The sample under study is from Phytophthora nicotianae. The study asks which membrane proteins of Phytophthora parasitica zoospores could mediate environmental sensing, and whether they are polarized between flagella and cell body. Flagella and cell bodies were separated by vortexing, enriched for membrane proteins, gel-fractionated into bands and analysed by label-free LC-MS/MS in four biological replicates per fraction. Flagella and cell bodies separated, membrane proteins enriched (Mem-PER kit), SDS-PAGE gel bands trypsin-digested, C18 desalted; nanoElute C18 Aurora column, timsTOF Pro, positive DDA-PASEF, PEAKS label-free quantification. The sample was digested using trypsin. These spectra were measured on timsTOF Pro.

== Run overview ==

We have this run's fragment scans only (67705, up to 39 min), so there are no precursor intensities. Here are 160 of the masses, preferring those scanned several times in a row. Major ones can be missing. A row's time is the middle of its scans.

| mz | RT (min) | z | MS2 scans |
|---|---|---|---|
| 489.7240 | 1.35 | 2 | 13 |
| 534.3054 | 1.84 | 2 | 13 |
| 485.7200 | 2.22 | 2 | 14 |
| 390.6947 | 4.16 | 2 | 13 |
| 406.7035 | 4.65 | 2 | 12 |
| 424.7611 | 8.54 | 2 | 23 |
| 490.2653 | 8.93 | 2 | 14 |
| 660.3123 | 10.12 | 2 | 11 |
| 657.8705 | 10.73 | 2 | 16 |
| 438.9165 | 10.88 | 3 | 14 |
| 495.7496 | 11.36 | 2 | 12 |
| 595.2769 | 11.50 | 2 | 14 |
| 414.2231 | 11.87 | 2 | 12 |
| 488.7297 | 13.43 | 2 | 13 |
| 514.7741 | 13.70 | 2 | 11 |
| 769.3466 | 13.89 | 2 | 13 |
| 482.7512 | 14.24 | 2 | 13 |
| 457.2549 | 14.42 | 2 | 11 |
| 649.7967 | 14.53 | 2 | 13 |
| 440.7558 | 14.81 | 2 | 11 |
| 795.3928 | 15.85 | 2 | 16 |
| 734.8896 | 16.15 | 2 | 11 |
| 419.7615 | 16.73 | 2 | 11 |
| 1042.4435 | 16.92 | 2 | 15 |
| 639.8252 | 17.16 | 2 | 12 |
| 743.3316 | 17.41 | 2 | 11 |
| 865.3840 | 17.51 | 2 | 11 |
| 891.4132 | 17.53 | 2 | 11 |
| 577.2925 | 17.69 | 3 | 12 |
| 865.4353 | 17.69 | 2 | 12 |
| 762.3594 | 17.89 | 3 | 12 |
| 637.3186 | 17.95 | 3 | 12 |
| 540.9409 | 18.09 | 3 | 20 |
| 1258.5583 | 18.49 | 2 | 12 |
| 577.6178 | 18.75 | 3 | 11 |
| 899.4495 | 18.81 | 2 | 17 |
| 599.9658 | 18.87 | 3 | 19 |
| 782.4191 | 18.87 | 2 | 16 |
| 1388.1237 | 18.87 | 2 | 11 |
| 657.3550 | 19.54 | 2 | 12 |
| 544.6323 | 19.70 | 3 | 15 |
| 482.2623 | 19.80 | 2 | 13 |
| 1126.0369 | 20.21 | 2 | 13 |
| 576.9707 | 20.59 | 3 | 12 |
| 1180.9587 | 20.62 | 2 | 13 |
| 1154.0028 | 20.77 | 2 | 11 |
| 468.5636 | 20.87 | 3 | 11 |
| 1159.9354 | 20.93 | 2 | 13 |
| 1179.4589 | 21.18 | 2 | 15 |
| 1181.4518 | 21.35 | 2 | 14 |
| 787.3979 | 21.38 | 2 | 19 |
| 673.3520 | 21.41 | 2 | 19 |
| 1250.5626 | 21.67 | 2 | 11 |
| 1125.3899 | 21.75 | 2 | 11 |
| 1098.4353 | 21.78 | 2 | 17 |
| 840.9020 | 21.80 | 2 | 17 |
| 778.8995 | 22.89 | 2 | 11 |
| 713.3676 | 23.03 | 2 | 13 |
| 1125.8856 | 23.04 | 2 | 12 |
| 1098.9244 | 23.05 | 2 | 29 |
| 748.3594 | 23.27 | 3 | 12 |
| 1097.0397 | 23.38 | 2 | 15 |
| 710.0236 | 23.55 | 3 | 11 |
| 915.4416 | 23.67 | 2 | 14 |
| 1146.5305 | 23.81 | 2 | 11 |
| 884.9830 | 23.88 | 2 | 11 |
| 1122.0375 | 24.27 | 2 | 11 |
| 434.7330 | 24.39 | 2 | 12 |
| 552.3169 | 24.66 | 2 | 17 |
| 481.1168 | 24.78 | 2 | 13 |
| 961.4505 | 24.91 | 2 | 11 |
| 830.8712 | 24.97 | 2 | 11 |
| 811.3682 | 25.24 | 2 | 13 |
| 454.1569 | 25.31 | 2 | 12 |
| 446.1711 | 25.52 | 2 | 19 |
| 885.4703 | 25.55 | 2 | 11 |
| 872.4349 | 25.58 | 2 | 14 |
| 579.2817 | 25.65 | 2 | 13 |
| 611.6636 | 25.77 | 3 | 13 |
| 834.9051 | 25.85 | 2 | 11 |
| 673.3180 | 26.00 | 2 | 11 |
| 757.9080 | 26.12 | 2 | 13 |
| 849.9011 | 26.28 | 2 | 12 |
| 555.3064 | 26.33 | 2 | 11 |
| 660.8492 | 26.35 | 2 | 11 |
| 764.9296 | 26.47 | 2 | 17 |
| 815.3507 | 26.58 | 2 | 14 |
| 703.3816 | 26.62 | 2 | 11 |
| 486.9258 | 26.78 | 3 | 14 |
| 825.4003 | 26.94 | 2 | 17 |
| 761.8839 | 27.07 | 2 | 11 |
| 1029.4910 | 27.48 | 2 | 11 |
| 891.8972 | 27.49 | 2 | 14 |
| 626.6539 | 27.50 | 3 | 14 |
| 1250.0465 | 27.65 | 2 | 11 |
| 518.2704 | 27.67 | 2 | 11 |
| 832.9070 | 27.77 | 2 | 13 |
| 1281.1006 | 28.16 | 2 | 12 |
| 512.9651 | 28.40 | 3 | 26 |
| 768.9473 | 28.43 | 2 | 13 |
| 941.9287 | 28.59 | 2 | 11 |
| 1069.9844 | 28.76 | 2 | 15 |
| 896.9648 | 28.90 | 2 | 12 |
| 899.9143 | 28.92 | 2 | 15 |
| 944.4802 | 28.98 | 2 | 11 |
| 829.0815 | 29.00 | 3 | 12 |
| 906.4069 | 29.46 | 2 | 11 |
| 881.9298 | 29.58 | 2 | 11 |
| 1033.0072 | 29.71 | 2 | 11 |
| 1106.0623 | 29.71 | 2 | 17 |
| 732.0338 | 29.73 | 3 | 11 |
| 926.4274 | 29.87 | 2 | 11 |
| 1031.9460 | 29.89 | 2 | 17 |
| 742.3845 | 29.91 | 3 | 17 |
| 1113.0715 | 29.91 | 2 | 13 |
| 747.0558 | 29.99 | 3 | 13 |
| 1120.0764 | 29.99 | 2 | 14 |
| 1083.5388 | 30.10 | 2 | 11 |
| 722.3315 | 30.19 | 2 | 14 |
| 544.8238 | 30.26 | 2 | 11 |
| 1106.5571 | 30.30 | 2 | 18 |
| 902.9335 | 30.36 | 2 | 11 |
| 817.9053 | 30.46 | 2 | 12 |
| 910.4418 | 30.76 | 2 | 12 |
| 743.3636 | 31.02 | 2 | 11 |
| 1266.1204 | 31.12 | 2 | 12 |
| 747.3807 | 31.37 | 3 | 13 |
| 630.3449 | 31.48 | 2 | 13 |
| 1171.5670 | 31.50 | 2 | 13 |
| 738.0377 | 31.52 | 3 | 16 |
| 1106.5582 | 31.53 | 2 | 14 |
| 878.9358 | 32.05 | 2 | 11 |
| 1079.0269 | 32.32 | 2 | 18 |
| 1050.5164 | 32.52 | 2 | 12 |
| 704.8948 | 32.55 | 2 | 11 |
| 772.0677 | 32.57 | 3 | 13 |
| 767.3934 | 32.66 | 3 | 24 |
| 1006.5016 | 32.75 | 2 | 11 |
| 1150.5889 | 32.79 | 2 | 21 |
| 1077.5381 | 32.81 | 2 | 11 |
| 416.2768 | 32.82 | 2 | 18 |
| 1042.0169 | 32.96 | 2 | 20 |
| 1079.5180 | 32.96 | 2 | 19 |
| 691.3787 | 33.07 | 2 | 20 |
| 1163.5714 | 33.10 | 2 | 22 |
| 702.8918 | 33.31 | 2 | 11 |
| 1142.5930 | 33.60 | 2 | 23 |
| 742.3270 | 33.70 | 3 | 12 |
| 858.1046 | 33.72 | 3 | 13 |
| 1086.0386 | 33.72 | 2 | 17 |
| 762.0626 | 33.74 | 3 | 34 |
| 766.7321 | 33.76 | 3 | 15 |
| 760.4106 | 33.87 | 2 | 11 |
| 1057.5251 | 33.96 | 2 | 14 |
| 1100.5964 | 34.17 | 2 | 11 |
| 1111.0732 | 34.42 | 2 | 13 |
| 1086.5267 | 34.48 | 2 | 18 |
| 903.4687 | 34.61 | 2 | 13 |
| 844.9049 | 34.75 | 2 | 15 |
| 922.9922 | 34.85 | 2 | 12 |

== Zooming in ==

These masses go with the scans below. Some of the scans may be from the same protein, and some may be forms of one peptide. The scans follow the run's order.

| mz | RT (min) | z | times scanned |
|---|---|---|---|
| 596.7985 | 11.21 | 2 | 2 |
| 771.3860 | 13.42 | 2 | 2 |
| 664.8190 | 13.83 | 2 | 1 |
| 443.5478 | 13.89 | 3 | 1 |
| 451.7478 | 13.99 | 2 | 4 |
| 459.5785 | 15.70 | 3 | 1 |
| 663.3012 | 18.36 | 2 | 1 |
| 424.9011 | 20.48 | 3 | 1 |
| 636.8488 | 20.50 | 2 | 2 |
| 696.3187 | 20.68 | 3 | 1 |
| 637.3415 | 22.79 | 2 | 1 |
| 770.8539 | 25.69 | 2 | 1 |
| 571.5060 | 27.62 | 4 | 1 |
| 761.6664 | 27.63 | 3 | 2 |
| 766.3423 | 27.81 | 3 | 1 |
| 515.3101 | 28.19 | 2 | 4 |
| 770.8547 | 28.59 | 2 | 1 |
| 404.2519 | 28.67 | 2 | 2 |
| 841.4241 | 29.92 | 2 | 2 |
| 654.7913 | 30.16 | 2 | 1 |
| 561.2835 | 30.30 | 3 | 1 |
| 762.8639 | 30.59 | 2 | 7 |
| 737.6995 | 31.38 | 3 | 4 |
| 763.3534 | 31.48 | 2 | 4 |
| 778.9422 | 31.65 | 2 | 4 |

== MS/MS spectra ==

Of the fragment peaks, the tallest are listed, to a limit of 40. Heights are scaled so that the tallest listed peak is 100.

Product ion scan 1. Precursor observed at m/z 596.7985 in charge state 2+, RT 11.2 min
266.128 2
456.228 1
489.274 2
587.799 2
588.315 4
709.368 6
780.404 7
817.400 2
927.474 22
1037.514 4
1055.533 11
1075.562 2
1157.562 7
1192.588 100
Fragment ions:
266.13,b2+
587.80,precursor-H2O++
709.37,y6+
780.40,y7+
817.40,b7+
927.47,y8+
1037.51,y9-H2O+
1055.53,y9+
1192.59,precursor+
Best candidate: HQFAGYISNR
Match confidence: high, 99%
Protein: Xaa-Pro dipeptidyl-peptidase C-terminal domain-containing protein (AM588_10001693, A0A0W8CVK5)

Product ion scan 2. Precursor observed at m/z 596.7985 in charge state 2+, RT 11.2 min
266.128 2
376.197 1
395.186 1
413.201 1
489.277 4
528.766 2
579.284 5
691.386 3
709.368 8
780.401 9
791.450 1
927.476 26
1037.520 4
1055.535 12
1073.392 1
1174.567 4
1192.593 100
Same precursor as scan 1 and at about the same time. The peaks in common include scan 1's b2+, y6+, y7+, y8+ and y9+.
Fragment ions:
266.13,b2+
376.20,y3+
395.19,b3-H2O+
413.20,b3+
489.28,y4+
709.37,y6+
780.40,y7+
927.48,y8+
1037.52,y9-H2O+
1055.54,y9+
1192.59,precursor+
Best candidate: HQFAGYISNR
Match confidence: high, 99%
Protein: Xaa-Pro dipeptidyl-peptidase C-terminal domain-containing protein (AM588_10001693, A0A0W8CVK5)

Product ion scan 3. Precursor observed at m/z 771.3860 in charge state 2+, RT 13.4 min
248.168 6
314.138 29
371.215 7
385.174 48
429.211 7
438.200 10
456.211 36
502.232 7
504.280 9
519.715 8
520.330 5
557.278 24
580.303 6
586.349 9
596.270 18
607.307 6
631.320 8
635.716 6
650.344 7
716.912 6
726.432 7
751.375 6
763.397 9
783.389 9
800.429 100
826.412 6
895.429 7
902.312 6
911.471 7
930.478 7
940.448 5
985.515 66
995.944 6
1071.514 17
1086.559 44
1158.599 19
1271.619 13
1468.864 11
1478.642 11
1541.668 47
Fragment ions:
314.14,b3+
385.17,b4+
438.20,b5-H2O+
456.21,b5+
504.28,y5+
596.27,b7-H2O+
650.34,y14++
800.43,y8+
911.47,y9-NH3+
985.52,y10+
1086.56,y11+
Best candidate: (+42.01)-AEAAATGQPQAAANTK
Match confidence: fairly high, 90%
Protein: Xaa-Pro dipeptidyl-peptidase C-terminal domain-containing protein (AM588_10001693, A0A0W8CVK5)

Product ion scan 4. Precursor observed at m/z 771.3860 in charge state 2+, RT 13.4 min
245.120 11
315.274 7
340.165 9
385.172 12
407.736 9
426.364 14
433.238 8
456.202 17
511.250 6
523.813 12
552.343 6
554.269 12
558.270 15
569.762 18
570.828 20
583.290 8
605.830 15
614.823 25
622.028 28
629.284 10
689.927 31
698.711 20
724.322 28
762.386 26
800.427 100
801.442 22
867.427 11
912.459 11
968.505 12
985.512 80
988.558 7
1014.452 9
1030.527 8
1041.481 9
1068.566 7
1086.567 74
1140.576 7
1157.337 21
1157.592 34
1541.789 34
Same precursor as scan 3 and at about the same time. Shared peaks include that scan's b4+, b5+, y8+, y10+ and y11+.
Fragment ions:
385.17,b4+
433.24,y4+
456.20,b5+
614.82,y13++
724.32,b8-H2O+
762.39,precursor-H2O++
800.43,y8+
985.51,y10+
1086.57,y11+
1140.58,y12-NH3+
1157.59,y12+
Best candidate: (+42.01)-AEAAATGQPQAAANTK
Match confidence: fairly high, 90%
Protein: Xaa-Pro dipeptidyl-peptidase C-terminal domain-containing protein (AM588_10001693, A0A0W8CVK5)

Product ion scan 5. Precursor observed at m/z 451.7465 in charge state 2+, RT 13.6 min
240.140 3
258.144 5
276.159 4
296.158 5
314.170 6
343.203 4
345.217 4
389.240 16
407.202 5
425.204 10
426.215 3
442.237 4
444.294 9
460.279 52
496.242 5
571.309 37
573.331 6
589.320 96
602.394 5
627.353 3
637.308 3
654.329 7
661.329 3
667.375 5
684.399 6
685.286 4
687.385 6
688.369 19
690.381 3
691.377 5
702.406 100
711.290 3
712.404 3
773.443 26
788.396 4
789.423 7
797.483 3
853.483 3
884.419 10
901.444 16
Fragment ions:
258.14,y2-H2O+
276.16,y2+
296.16,b3-H2O+
314.17,b3+
389.24,y3+
425.20,b4-H2O+
460.28,y4+
496.24,b5-H2O+
571.31,y5-H2O+
589.32,y5+
684.40,y6-H2O+
702.41,y6+
773.44,y7+
Best candidate: EALEAIEK
Match confidence: high, 99%
Protein: Xaa-Pro dipeptidyl-peptidase C-terminal domain-containing protein (AM588_10001693, A0A0W8CVK5)

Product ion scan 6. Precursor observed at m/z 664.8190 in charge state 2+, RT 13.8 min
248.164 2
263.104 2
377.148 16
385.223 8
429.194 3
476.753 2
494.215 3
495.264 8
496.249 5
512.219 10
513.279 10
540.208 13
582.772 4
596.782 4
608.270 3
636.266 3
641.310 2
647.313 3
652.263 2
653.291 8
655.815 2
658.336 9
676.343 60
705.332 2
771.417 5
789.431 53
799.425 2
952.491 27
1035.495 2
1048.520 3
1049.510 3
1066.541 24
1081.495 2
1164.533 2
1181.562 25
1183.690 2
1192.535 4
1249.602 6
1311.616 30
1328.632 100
Fragment ions:
248.16,y2+
263.10,b2+
377.15,b3+
385.22,y3+
429.19,internal YQH
476.75,y7++
495.26,y4-H2O+
496.25,y4-NH3+
512.22,a4+
513.28,y4+
540.21,b4+
582.77,y9-NH3++
636.27,b5-NH3+
653.29,b5+
655.82,precursor-H2O++
658.34,y5-H2O+
676.34,y5+
771.42,y6-H2O+
789.43,y6+
952.49,y7+
1048.52,y8-H2O+
1049.51,y8-NH3+
1066.54,y8+
1081.50,b8+
1164.53,b9-H2O+
1181.56,y9+
1328.63,precursor+
Best candidate: FDNYIYQHTK
Match confidence: high, 99%
Protein: Xaa-Pro dipeptidyl-peptidase C-terminal domain-containing protein (AM588_10001693, A0A0W8CVK5)

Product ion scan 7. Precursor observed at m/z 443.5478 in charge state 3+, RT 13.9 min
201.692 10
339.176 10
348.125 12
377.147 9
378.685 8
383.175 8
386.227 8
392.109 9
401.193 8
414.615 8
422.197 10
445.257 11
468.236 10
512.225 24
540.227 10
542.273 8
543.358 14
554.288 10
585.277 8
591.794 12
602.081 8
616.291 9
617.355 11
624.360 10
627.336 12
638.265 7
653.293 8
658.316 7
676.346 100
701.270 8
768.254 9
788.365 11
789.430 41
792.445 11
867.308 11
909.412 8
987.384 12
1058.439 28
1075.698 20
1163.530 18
The same neutral mass as scan 6, at another charge and at about the same time. Shared peaks include that scan's b3+, b5+, y5+ and y6+.
Fragment ions:
377.15,b3+
468.24,y7-NH3++
542.27,internal IYQH
653.29,b5+
676.35,y5+
789.43,y6+
1163.53,y9-H2O+
Best candidate: FDNYIYQHTK
Match confidence: fairly high, 90%
Protein: Xaa-Pro dipeptidyl-peptidase C-terminal domain-containing protein (AM588_10001693, A0A0W8CVK5)

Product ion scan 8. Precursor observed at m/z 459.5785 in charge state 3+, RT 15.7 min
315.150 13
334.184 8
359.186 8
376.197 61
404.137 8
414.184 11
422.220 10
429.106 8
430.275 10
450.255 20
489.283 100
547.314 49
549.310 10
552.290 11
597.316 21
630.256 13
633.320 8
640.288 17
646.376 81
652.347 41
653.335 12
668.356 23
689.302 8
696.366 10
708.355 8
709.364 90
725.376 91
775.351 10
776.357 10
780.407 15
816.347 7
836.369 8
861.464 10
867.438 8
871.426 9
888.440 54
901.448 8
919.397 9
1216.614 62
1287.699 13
Against scan 1, this peptide measures about 184.13 Da heavier. The peaks in common include that scan's y6+ and y7+. Shifted by that mass: that scan's b2+ to 450.26 (b4+ here).
Fragment ions:
376.20,y3+
450.26,b4+
489.28,y4+
597.32,b5+
652.35,y5+
668.36,b6+
708.36,b7-NH3+
709.36,y6+
725.38,b7+
780.41,y7+
871.43,b8-NH3+
888.44,b8+
Best candidate: LAHQFAGYISNR
Match confidence: fairly high, 90%
Protein: Xaa-Pro dipeptidyl-peptidase C-terminal domain-containing protein (AM588_10001693, A0A0W8CVK5)

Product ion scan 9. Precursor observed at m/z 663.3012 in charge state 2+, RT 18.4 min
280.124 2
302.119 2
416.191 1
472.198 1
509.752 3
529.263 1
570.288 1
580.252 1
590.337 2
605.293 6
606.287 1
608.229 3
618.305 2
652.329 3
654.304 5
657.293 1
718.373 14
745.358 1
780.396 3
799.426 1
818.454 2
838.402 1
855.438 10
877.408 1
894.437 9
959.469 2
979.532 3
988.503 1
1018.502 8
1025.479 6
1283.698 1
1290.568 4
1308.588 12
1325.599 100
Fragment ions:
509.75,y8++
605.29,y5+
608.23,b4+
654.30,precursor-H2O++
718.37,y6+
838.40,y7-NH3+
855.44,y7+
1018.50,y8+
1325.60,precursor+
Best candidate: C(+57.02)FYHLDEVSR
Match confidence: fairly high, 90%
Protein: Xaa-Pro dipeptidyl-peptidase C-terminal domain-containing protein (AM588_10001693, A0A0W8CVK5)

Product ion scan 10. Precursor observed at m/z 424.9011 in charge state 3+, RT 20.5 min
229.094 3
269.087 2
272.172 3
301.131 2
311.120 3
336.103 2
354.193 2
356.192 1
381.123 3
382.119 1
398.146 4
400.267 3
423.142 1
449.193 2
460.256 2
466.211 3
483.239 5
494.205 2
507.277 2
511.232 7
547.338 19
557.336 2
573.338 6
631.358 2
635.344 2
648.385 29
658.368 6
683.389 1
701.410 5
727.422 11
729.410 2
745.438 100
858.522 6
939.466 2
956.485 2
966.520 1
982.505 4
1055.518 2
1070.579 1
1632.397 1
Fragment ions:
229.09,internal NN
272.17,y2+
301.13,b2+
398.15,b3-NH3+
400.27,y3+
511.23,b4-NH3+
547.34,y4+
631.36,y5-NH3+
648.39,y5+
727.42,y6-H2O+
745.44,y6+
858.52,y7+
Best candidate: WNNIPTFKPR
Match confidence: high, 99%
Protein: Xaa-Pro dipeptidyl-peptidase C-terminal domain-containing protein (AM588_10001693, A0A0W8CVK5)

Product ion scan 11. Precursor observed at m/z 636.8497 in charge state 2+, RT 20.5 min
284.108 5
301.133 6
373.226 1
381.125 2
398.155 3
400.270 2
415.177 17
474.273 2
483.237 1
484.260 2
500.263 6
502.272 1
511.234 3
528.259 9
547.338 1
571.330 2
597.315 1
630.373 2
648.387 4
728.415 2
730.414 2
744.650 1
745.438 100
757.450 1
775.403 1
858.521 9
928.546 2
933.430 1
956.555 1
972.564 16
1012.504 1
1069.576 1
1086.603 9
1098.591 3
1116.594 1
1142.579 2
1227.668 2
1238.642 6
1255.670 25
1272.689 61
Same neutral mass as scan 10, in a different charge state and at about the same time. The peaks in common include scan 10's b2+, y3+, y4+, y5+, y6+ and y7+.
Fragment ions:
284.11,b2-NH3+
301.13,b2+
373.23,y6++
398.16,b3-NH3+
400.27,y3+
415.18,b3+
474.27,internal PTFK
500.26,a4+
511.23,b4-NH3+
528.26,b4+
547.34,y4+
571.33,internal PTFKP
630.37,y5-H2O+
648.39,y5+
728.42,y6-NH3+
745.44,y6+
858.52,y7+
972.56,y8+
1069.58,y9-NH3+
1086.60,y9+
1098.59,b9+
1272.69,precursor+
Best candidate: WNNIPTFKPR
Match confidence: high, 99%
Protein: Xaa-Pro dipeptidyl-peptidase C-terminal domain-containing protein (AM588_10001693, A0A0W8CVK5)

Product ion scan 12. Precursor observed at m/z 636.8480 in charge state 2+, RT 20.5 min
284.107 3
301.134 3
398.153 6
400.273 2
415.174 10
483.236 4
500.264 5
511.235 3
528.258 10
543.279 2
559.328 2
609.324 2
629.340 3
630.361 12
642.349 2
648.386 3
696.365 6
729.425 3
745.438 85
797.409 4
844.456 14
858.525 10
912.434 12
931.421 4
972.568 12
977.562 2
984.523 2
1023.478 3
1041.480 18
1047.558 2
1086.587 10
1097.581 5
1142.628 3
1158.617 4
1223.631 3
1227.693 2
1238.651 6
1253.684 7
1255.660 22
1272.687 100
The same neutral mass as scan 10, in a different charge state and at about the same time. Shared peaks include scan 10's b2+, y3+, y5+, y6+ and y7+.
Fragment ions:
284.11,b2-NH3+
301.13,b2+
398.15,b3-NH3+
400.27,y3+
415.17,b3+
500.26,a4+
511.24,b4-NH3+
528.26,b4+
648.39,y5+
745.44,y6+
858.53,y7+
972.57,y8+
1272.69,precursor+
Best candidate: WNNIPTFKPR
Match confidence: high, 99%
Protein: Xaa-Pro dipeptidyl-peptidase C-terminal domain-containing protein (AM588_10001693, A0A0W8CVK5)

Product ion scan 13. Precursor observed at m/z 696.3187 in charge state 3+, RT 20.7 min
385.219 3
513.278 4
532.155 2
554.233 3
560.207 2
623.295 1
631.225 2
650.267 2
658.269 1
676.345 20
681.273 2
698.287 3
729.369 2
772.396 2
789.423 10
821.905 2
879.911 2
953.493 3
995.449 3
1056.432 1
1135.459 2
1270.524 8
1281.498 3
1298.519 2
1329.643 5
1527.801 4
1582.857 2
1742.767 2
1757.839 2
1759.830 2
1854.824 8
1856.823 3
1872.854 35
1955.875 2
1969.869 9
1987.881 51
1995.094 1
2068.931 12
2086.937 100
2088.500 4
Against scan 6, the neutral mass is about 758.31 Da heavier. The peaks in common include scan 6's y3+, y4+, y5+ and y6+. Shifted by that mass: scan 6's b3+ to 1135.46 (b10+ here), b4+ to 1298.52 (b11+ here).
Fragment ions:
385.22,y3+
513.28,y4+
631.23,b6+
676.35,y5+
772.40,y6-NH3+
789.42,y6+
821.91,y13++
1135.46,b10+
1270.52,a11+
1281.50,b11-NH3+
1298.52,b11+
1757.84,y14+
1854.82,y15-H2O+
1872.85,y15+
1969.87,y16-H2O+
1987.88,y16+
2086.94,precursor+
Best candidate: VDDDDAKFDNYIYQHTK
Match confidence: high, 99%
Protein: Xaa-Pro dipeptidyl-peptidase C-terminal domain-containing protein (AM588_10001693, A0A0W8CVK5)

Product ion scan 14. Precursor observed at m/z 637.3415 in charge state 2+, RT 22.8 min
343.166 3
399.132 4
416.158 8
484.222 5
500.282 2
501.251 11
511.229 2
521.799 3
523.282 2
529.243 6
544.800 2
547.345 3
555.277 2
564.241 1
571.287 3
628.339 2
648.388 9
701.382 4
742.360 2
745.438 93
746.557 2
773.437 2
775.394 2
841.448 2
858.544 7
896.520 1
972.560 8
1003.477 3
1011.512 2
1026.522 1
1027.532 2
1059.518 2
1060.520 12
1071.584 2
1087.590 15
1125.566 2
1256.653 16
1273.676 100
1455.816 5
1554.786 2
Against scan 11, the neutral mass is about 0.98 Da heavier. Shared peaks include scan 11's y4+, y5+, y6+ and y8+. Moved by the same mass: scan 11's b3+ to 416.16, b4+ to 529.24, y9+ to 1087.59.
Fragment ions:
399.13,b3-NH3+
416.16,b3+
501.25,a4+
511.23,b4-H2O+
529.24,b4+
547.35,y4+
628.34,precursor-H2O++
648.39,y5+
745.44,y6+
972.56,y8+
1087.59,y9+
1273.68,precursor+
Best candidate: WN(+0.98)NIPTFKPR
Match confidence: fairly high, 95%
Protein: Xaa-Pro dipeptidyl-peptidase C-terminal domain-containing protein (AM588_10001693, A0A0W8CVK5)

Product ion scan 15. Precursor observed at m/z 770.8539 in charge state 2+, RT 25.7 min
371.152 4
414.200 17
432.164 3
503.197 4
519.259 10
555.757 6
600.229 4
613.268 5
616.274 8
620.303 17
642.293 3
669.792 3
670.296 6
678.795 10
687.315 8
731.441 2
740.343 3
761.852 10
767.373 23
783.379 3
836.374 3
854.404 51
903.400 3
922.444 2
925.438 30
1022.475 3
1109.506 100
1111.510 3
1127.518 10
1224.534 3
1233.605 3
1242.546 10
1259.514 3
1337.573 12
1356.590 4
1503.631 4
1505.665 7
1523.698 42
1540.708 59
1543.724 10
Fragment ions:
414.20,b4+
519.26,y5+
613.27,y11-NH3++
616.27,b5+
620.30,y6+
669.79,y12-H2O++
678.80,y12++
687.32,b6+
761.85,precursor-H2O++
767.37,y7+
854.40,y8+
903.40,b8-H2O+
925.44,y9+
1109.51,y10-H2O+
1127.52,y10+
1224.53,y11-H2O+
1242.55,y11+
1356.59,y12+
1540.71,precursor+
Best candidate: ALNDW(+15.99)ASFTGATDR
Match confidence: fairly high, 90%
Protein: Xaa-Pro dipeptidyl-peptidase C-terminal domain-containing protein (AM588_10001693, A0A0W8CVK5)

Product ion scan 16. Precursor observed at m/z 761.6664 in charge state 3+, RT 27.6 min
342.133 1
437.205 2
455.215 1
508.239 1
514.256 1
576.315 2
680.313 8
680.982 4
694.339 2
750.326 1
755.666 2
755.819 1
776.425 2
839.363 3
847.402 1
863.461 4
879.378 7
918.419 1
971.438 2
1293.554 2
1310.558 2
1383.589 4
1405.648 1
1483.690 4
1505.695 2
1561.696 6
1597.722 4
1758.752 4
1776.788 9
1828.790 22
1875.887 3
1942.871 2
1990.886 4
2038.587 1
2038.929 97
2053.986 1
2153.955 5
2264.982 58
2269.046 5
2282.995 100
Fragment ions:
342.13,b3+
437.21,b4-H2O+
455.22,b4+
508.24,b5-H2O+
680.31,y17+++
694.34,y5+
755.67,precursor-H2O+++
879.38,y14++
918.42,y7+
971.44,y16++
1597.72,y13+
1828.79,y15+
2038.93,y17+
2153.96,y18+
2283.00,precursor+
Best candidate: EDPIAC(+57.02)DVHVNDHSWFGER
Match confidence: fairly high, 90%
Protein: Xaa-Pro dipeptidyl-peptidase C-terminal domain-containing protein (AM588_10001693, A0A0W8CVK5)

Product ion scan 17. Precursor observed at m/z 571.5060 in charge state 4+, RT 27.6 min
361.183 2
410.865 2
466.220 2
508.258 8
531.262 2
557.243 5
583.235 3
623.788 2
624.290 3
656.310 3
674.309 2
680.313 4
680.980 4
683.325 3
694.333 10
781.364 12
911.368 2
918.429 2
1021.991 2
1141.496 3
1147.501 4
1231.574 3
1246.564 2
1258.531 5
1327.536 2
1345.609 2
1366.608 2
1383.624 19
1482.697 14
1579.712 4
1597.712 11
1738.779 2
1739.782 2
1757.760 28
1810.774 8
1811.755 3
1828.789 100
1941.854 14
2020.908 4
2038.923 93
The same neutral mass as scan 16, at another charge and at about the same time. Shared peaks include that scan's y5+, y7+, y13+, y15+, y17+ and y17+++.
Fragment ions:
361.18,y3+
508.26,y4+
557.24,internal PIAC(+57.02)D
623.79,y10++
656.31,internal PIAC(+57.02)DV
680.31,y17+++
694.33,y5+
781.36,y6+
918.43,y7+
1147.50,y9+
1246.56,y10+
1366.61,y11-NH3+
1383.62,y11+
1482.70,y12+
1579.71,y13-H2O+
1597.71,y13+
1757.76,y14+
1810.77,y15-H2O+
1811.76,y15-NH3+
1828.79,y15+
1941.85,y16+
2020.91,y17-H2O+
2038.92,y17+
Best candidate: EDPIAC(+57.02)DVHVNDHSWFGER
Match confidence: high, 99%
Protein: Xaa-Pro dipeptidyl-peptidase C-terminal domain-containing protein (AM588_10001693, A0A0W8CVK5)

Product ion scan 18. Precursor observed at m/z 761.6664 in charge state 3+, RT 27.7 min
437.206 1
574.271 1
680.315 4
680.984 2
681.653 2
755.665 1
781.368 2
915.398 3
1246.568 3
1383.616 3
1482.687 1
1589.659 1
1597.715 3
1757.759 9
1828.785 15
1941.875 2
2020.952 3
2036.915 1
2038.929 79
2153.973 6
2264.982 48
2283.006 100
The same precursor as scan 16 and at about the same time. The peaks in common include scan 16's y13+, y15+, y17+, y17+++ and y18+.
Fragment ions:
437.21,b4-H2O+
680.32,y17+++
755.67,precursor-H2O+++
781.37,y6+
1246.57,y10+
1383.62,y11+
1482.69,y12+
1589.66,b14+
1597.72,y13+
1757.76,y14+
1828.79,y15+
1941.88,y16+
2038.93,y17+
2153.97,y18+
2283.01,precursor+
Best candidate: EDPIAC(+57.02)DVHVNDHSWFGER
Match confidence: high, 99%
Protein: Xaa-Pro dipeptidyl-peptidase C-terminal domain-containing protein (AM588_10001693, A0A0W8CVK5)

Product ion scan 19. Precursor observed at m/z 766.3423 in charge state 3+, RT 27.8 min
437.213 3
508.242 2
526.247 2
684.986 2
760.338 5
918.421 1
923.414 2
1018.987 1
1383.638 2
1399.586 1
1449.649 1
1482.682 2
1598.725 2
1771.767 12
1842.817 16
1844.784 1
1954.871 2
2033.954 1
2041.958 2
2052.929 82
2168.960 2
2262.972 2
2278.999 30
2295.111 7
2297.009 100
Fragment ions:
508.24,y4+
526.25,b5+
684.99,y17+++
760.34,precursor-H2O+++
918.42,y7+
1383.64,y11+
1482.68,y12+
1771.77,y14+
1842.82,y15+
2052.93,y17+
2297.01,precursor+
Best candidate: EDPIAC(+71.04)DVHVNDHSWFGER
Match confidence: very low, 35%
Protein: Xaa-Pro dipeptidyl-peptidase C-terminal domain-containing protein (AM588_10001693, A0A0W8CVK5), if the peptide is right

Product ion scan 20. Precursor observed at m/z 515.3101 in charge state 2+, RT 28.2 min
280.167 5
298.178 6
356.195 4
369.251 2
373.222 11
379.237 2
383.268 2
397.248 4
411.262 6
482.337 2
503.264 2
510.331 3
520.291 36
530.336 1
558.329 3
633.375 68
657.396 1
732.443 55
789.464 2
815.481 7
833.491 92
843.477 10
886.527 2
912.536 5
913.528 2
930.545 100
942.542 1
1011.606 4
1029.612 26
Fragment ions:
280.17,b3-H2O+
298.18,b3+
356.20,y3-NH3+
369.25,a4+
373.22,y3+
379.24,b4-H2O+
397.25,b4+
411.26,internal PTVL
482.34,a5+
503.26,y4-NH3+
510.33,b5+
520.29,y4+
558.33,internal PTVLF
633.38,y5+
657.40,b6+
732.44,y6+
815.48,y7-H2O+
833.49,y7+
912.54,y8-H2O+
930.55,y8+
1029.61,precursor+
Best candidate: VPTVLFPTR
Match confidence: high, 99%
Protein: Xaa-Pro dipeptidyl-peptidase C-terminal domain-containing protein (AM588_10001693, A0A0W8CVK5)

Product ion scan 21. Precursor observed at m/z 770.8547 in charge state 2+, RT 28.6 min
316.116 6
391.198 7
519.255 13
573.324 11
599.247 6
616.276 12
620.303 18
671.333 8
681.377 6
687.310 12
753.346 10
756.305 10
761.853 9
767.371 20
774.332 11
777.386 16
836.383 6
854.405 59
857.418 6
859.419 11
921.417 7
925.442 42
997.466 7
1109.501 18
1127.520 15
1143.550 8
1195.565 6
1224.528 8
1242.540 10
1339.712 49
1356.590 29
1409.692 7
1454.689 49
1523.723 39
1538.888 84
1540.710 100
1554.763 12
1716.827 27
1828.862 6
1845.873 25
Same precursor as scan 15, but 3 min later. Shared peaks include that scan's y5+, y6+, y7+, y8+, y9+, y10+, y11+ and y12+.
Fragment ions:
391.20,y3+
519.26,y5+
599.25,b5-NH3+
616.28,b5+
620.30,y6+
687.31,b6+
761.85,precursor-H2O++
767.37,y7+
854.41,y8+
921.42,b8+
925.44,y9+
1109.50,y10-H2O+
1127.52,y10+
1224.53,y11-H2O+
1242.54,y11+
1356.59,y12+
1540.71,precursor+
Best candidate: ALNDW(+15.99)ASFTGATDR
Match confidence: fairly high, 90%
Protein: Xaa-Pro dipeptidyl-peptidase C-terminal domain-containing protein (AM588_10001693, A0A0W8CVK5)

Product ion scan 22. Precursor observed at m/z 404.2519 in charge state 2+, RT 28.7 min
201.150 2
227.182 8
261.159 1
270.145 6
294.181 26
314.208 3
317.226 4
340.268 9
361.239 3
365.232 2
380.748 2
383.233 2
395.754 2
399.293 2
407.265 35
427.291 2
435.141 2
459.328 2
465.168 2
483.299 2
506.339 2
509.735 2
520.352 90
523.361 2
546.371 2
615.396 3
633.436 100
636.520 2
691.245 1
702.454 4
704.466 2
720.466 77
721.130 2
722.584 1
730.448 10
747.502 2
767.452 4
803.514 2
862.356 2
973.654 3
Fragment ions:
261.16,internal LF
270.15,b3-H2O+
294.18,y2+
314.21,internal SIL
317.23,y5++
383.23,b4-H2O+
407.27,y3+
427.29,internal SILL
520.35,y4+
633.44,y5+
702.45,y6-H2O+
720.47,y6+
Best candidate: SSILLFK
Match confidence: high, 99%
Protein: Xaa-Pro dipeptidyl-peptidase C-terminal domain-containing protein (AM588_10001693, A0A0W8CVK5)

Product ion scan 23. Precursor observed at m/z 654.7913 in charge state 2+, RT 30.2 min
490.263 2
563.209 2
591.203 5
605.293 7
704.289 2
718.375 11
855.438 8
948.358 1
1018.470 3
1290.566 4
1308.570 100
Relative to scan 9, the neutral mass is about 17.02 Da lighter. Recurring here: that scan's y5+, y6+ and y7+. Moved by the same mass: that scan's b4+ to 591.20.
Fragment ions:
490.26,y4+
563.21,a4+
591.20,b4+
605.29,y5+
704.29,b5+
718.38,y6+
855.44,y7+
948.36,b7+
1308.57,precursor+
Best candidate: C(+39.99)FYHLDEVSR
Match confidence: medium, 70%
Protein: Xaa-Pro dipeptidyl-peptidase C-terminal domain-containing protein (AM588_10001693, A0A0W8CVK5), if the peptide is right

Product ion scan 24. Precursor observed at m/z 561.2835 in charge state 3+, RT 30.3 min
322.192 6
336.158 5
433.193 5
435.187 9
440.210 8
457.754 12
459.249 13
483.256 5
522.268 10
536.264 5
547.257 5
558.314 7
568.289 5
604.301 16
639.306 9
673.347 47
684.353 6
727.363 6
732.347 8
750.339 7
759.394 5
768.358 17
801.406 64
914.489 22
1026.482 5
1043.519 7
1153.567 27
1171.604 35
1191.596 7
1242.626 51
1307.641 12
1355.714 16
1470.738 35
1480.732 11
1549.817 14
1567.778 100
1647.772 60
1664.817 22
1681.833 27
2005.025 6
Fragment ions:
322.19,y2+
440.21,b4+
457.75,y7++
459.25,y3+
522.27,y8++
558.31,y4+
639.31,b6+
673.35,y5+
727.36,y12-NH3++
750.34,b7-H2O+
768.36,b7+
801.41,y6+
914.49,y7+
1043.52,y8+
1153.57,y9-H2O+
1171.60,y9+
1242.63,y10+
1355.71,y11+
1470.74,y12+
1567.78,y13+
1681.83,precursor+
Best candidate: NPDLAQELQDVHFR
Match confidence: high, 99%
Protein: Xaa-Pro dipeptidyl-peptidase C-terminal domain-containing protein (AM588_10001693, A0A0W8CVK5)

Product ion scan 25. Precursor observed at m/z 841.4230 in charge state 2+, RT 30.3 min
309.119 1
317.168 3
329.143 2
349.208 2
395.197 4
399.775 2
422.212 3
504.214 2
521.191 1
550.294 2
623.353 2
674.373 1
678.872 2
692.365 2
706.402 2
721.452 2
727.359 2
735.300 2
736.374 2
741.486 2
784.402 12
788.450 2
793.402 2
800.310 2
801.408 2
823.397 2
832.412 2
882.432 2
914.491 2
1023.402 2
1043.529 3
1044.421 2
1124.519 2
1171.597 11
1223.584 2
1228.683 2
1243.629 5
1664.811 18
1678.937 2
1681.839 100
Same neutral mass as scan 24, at another charge and at about the same time. Recurring here: that scan's y6+, y7+, y8+ and y9+.
Fragment ions:
309.12,b3-H2O+
422.21,b4-H2O+
727.36,y12-NH3++
784.40,y13++
801.41,y6+
832.41,precursor-H2O++
914.49,y7+
1043.53,y8+
1124.52,b10+
1171.60,y9+
1223.58,b11+
1681.84,precursor+
Best candidate: NPDLAQELQDVHFR
Match confidence: high, 99%
Protein: Xaa-Pro dipeptidyl-peptidase C-terminal domain-containing protein (AM588_10001693, A0A0W8CVK5)

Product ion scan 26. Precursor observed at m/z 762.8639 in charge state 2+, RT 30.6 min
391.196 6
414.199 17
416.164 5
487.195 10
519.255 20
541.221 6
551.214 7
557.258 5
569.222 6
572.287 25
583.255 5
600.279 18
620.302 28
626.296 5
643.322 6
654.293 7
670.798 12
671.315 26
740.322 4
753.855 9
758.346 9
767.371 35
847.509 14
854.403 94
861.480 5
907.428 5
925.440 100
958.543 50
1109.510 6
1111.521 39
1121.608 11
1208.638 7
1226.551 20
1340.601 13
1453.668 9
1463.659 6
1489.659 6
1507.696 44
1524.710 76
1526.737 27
Relative to scan 15, this peptide measures about 15.98 Da lighter. Shared peaks include scan 15's b4+, y5+, y6+, y7+, y8+ and y9+. Moved by the same mass, divided by the ion's charge: that scan's b5+ to 600.28, y10+ to 1111.52, y11+ to 1226.55, y12+ to 1340.60, y12++ to 670.80.
Fragment ions:
391.20,y3+
414.20,b4+
487.20,internal NDWA
519.26,y5+
572.29,a5+
583.26,b5-NH3+
600.28,b5+
620.30,y6+
643.32,a6+
654.29,b6-NH3+
670.80,y12++
671.32,b6+
753.86,precursor-H2O++
758.35,b7+
767.37,y7+
854.40,y8+
907.43,y9-H2O+
925.44,y9+
1111.52,y10+
1226.55,y11+
1340.60,y12+
1453.67,y13+
1524.71,precursor+
Best candidate: ALNDWASFTGATDR
Match confidence: high, 99%
Protein: Xaa-Pro dipeptidyl-peptidase C-terminal domain-containing protein (AM588_10001693, A0A0W8CVK5)

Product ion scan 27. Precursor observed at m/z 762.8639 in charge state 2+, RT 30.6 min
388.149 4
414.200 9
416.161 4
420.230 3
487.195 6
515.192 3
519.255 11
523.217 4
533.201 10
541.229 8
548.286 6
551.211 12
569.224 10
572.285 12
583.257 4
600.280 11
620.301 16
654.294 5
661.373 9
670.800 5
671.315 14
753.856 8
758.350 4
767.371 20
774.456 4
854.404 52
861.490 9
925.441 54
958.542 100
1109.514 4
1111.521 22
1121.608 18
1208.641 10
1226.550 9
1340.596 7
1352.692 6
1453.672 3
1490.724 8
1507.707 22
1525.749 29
Same precursor as scan 26 and at about the same time. Recurring here: scan 26's y7+, y8+, y9+, y10+, y11+, y12+, y12++ and y13+.
Fragment ions:
414.20,b4+
416.16,internal NDW
487.20,internal NDWA
519.26,y5+
572.29,a5+
583.26,b5-NH3+
600.28,b5+
620.30,y6+
654.29,b6-NH3+
670.80,y12++
671.32,b6+
753.86,precursor-H2O++
758.35,b7+
767.37,y7+
854.40,y8+
925.44,y9+
1111.52,y10+
1226.55,y11+
1340.60,y12+
1453.67,y13+
Best candidate: ALNDWASFTGATDR
Match confidence: high, 99%
Protein: Xaa-Pro dipeptidyl-peptidase C-terminal domain-containing protein (AM588_10001693, A0A0W8CVK5)

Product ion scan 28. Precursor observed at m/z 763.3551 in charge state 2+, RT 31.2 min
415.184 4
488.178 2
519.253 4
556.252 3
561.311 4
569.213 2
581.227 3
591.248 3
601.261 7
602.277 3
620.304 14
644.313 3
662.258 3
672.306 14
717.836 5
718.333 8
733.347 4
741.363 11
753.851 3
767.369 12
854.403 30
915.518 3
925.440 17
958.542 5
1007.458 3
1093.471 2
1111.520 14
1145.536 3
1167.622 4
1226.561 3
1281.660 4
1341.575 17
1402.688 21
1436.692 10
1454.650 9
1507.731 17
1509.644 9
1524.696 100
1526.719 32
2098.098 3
Compared with scan 26, the neutral mass is about 0.98 Da heavier. Recurring here: that scan's y5+, y6+, y7+, y8+, y9+, y10+ and y11+. Shifted by that mass: scan 26's b4+ to 415.18, b5+ to 601.26, b6+ to 672.31, y12+ to 1341.58, y13+ to 1454.65.
Fragment ions:
415.18,b4+
488.18,internal N(+0.98)DWA
519.25,y5+
601.26,b5+
620.30,y6+
672.31,b6+
767.37,y7+
854.40,y8+
925.44,y9+
1007.46,b9+
1111.52,y10+
1226.56,y11+
1341.58,y12+
1454.65,y13+
Best candidate: ALN(+0.98)DWASFTGATDR
Match confidence: high, 98%
Protein: Xaa-Pro dipeptidyl-peptidase C-terminal domain-containing protein (AM588_10001693, A0A0W8CVK5)

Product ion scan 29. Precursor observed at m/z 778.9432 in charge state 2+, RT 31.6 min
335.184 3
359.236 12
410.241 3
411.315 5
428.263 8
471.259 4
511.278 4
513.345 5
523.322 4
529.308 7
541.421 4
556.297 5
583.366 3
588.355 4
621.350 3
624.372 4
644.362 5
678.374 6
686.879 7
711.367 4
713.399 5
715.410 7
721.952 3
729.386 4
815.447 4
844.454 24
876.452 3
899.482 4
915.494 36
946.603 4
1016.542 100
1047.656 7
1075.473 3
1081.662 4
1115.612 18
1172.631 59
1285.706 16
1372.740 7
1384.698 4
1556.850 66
Fragment ions:
359.24,y3+
523.32,b6-H2O+
624.37,b7-H2O+
678.37,y13-NH3++
686.88,y13++
713.40,y14-H2O++
715.41,y6+
844.45,y7+
915.49,y8+
1016.54,y9+
1115.61,y10+
1172.63,y11+
1285.71,y12+
1372.74,y13+
Best candidate: LASIGVTAEQLDAIR
Match confidence: high, 99%
Protein: Xaa-Pro dipeptidyl-peptidase C-terminal domain-containing protein (AM588_10001693, A0A0W8CVK5)

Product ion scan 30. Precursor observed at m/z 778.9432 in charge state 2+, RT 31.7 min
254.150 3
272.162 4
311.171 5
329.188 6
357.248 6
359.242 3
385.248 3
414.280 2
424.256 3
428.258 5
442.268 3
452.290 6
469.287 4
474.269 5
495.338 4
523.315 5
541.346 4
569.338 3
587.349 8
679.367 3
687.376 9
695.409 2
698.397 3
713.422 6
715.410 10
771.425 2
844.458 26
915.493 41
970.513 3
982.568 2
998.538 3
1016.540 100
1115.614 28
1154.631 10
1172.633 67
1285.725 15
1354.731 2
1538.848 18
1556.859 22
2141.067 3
Same precursor as scan 29 and at about the same time. Shared peaks include that scan's y3+, y6+, y7+, y8+, y9+, y10+, y11+ and y12+.
Fragment ions:
254.15,b3-H2O+
272.16,b3+
359.24,y3+
385.25,b4+
424.26,b5-H2O+
442.27,b5+
474.27,y4+
569.34,y5-H2O+
587.35,y5+
695.41,b8-H2O+
713.42,b8+
715.41,y6+
844.46,y7+
915.49,y8+
998.54,y9-H2O+
1016.54,y9+
1115.61,y10+
1154.63,y11-H2O+
1172.63,y11+
1285.73,y12+
1354.73,y13-H2O+
Best candidate: LASIGVTAEQLDAIR
Match confidence: high, 99%
Protein: Xaa-Pro dipeptidyl-peptidase C-terminal domain-containing protein (AM588_10001693, A0A0W8CVK5)

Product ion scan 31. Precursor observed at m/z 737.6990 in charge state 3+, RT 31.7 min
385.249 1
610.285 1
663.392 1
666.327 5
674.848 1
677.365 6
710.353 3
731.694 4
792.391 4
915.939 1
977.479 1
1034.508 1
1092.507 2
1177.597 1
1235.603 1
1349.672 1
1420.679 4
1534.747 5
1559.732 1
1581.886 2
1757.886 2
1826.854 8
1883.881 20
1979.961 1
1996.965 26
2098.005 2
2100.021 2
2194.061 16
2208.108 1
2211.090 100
Fragment ions:
385.25,b4+
666.33,b13-NH3++
674.85,b13++
677.37,y6+
710.35,b14++
731.69,precursor-H2O+++
792.39,y7+
977.48,y9+
1092.51,y10+
1534.75,b15+
1826.85,y17+
1883.88,y18+
1979.96,y19-NH3+
1996.97,y19+
2098.01,y20+
2211.09,precursor+
Best candidate: LTLGPWSHAGVDNADPFAQSK
Match confidence: fairly high, 90%
Protein: Xaa-Pro dipeptidyl-peptidase C-terminal domain-containing protein (AM588_10001693, A0A0W8CVK5)

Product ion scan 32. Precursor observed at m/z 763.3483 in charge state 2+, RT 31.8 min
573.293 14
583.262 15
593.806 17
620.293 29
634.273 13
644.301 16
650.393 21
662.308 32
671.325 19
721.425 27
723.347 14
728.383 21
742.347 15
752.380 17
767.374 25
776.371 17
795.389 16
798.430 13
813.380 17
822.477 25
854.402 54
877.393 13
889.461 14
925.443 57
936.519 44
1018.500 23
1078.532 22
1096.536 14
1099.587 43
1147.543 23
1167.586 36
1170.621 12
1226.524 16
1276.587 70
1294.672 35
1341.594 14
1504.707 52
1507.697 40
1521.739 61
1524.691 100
The same precursor as scan 28. Recurring here: that scan's y6+, y7+, y8+, y9+ and y12+.
Fragment ions:
583.26,b5-H2O+
620.29,y6+
767.37,y7+
854.40,y8+
925.44,y9+
1226.52,y11+
1341.59,y12+
Best candidate: ALN(+0.98)DWASFTGATDR
Match confidence: medium, 75%
Alternative assignments: ALNDWASFTGATDR via the M+1 peak [very low, 5%]
Deamidation and a 13C precursor both add about 1 Da.
Protein: Xaa-Pro dipeptidyl-peptidase C-terminal domain-containing protein (AM588_10001693, A0A0W8CVK5), if the peptide is right

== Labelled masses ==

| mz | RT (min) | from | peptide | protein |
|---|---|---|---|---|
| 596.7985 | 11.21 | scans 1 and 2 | HQFAGYISNR | Xaa-Pro dipeptidyl-peptidase C-terminal domain-containing protein (A0A0W8CVK5) |
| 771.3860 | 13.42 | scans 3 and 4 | (+42.01)-AEAAATGQPQAAANTK | Xaa-Pro dipeptidyl-peptidase C-terminal domain-containing protein (A0A0W8CVK5) |
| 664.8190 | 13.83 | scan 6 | FDNYIYQHTK | Xaa-Pro dipeptidyl-peptidase C-terminal domain-containing protein (A0A0W8CVK5) |
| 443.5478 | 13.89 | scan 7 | FDNYIYQHTK | Xaa-Pro dipeptidyl-peptidase C-terminal domain-containing protein (A0A0W8CVK5) |
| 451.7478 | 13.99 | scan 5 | EALEAIEK | Xaa-Pro dipeptidyl-peptidase C-terminal domain-containing protein (A0A0W8CVK5) |
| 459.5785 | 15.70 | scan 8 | LAHQFAGYISNR | Xaa-Pro dipeptidyl-peptidase C-terminal domain-containing protein (A0A0W8CVK5) |
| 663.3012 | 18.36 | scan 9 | C(+57.02)FYHLDEVSR | Xaa-Pro dipeptidyl-peptidase C-terminal domain-containing protein (A0A0W8CVK5) |
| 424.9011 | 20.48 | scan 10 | WNNIPTFKPR | Xaa-Pro dipeptidyl-peptidase C-terminal domain-containing protein (A0A0W8CVK5) |
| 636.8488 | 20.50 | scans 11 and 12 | WNNIPTFKPR | Xaa-Pro dipeptidyl-peptidase C-terminal domain-containing protein (A0A0W8CVK5) |
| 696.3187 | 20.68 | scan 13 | VDDDDAKFDNYIYQHTK | Xaa-Pro dipeptidyl-peptidase C-terminal domain-containing protein (A0A0W8CVK5) |
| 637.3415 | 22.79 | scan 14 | WN(+0.98)NIPTFKPR | Xaa-Pro dipeptidyl-peptidase C-terminal domain-containing protein (A0A0W8CVK5) |
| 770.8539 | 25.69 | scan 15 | ALNDW(+15.99)ASFTGATDR | Xaa-Pro dipeptidyl-peptidase C-terminal domain-containing protein (A0A0W8CVK5) |
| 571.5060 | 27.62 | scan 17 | EDPIAC(+57.02)DVHVNDHSWFGER | Xaa-Pro dipeptidyl-peptidase C-terminal domain-containing protein (A0A0W8CVK5) |
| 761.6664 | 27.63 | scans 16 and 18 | EDPIAC(+57.02)DVHVNDHSWFGER | Xaa-Pro dipeptidyl-peptidase C-terminal domain-containing protein (A0A0W8CVK5) |
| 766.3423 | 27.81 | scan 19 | EDPIAC(+71.04)DVHVNDHSWFGER (only a guess) | Xaa-Pro dipeptidyl-peptidase C-terminal domain-containing protein (A0A0W8CVK5), if the peptide is right |
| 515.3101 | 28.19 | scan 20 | VPTVLFPTR | Xaa-Pro dipeptidyl-peptidase C-terminal domain-containing protein (A0A0W8CVK5) |
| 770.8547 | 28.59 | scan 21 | ALNDW(+15.99)ASFTGATDR | Xaa-Pro dipeptidyl-peptidase C-terminal domain-containing protein (A0A0W8CVK5) |
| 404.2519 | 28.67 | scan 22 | SSILLFK | Xaa-Pro dipeptidyl-peptidase C-terminal domain-containing protein (A0A0W8CVK5) |
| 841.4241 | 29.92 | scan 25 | NPDLAQELQDVHFR | Xaa-Pro dipeptidyl-peptidase C-terminal domain-containing protein (A0A0W8CVK5) |
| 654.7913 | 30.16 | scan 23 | C(+39.99)FYHLDEVSR (uncertain) | Xaa-Pro dipeptidyl-peptidase C-terminal domain-containing protein (A0A0W8CVK5), if the peptide is right |
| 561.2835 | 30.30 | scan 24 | NPDLAQELQDVHFR | Xaa-Pro dipeptidyl-peptidase C-terminal domain-containing protein (A0A0W8CVK5) |
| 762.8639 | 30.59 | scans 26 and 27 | ALNDWASFTGATDR | Xaa-Pro dipeptidyl-peptidase C-terminal domain-containing protein (A0A0W8CVK5) |
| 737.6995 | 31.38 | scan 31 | LTLGPWSHAGVDNADPFAQSK | Xaa-Pro dipeptidyl-peptidase C-terminal domain-containing protein (A0A0W8CVK5) |
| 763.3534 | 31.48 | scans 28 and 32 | ALN(+0.98)DWASFTGATDR | Xaa-Pro dipeptidyl-peptidase C-terminal domain-containing protein (A0A0W8CVK5) |
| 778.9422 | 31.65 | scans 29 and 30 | LASIGVTAEQLDAIR | Xaa-Pro dipeptidyl-peptidase C-terminal domain-containing protein (A0A0W8CVK5) |

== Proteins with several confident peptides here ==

- Scans 1, 2, 3, 4, 5, 6, 7, 8, 9, 10, 11, 12, 13, 14, 15, 16, 17, 18, 20, 21, 22, 24, 25, 26, 27, 28, 29, 30 and 31: 15 peptides of Xaa-Pro dipeptidyl-peptidase C-terminal domain-containing protein (AM588_10001693, A0A0W8CVK5). These scans cover residues 2-17, 32-62, 107-115, 249-262, 266-275, 288-318, 322-336, 362-368, 388-395, 402-422 and 425-434 of its 740 residues. Scans 19, 23 and 32 may belong here too.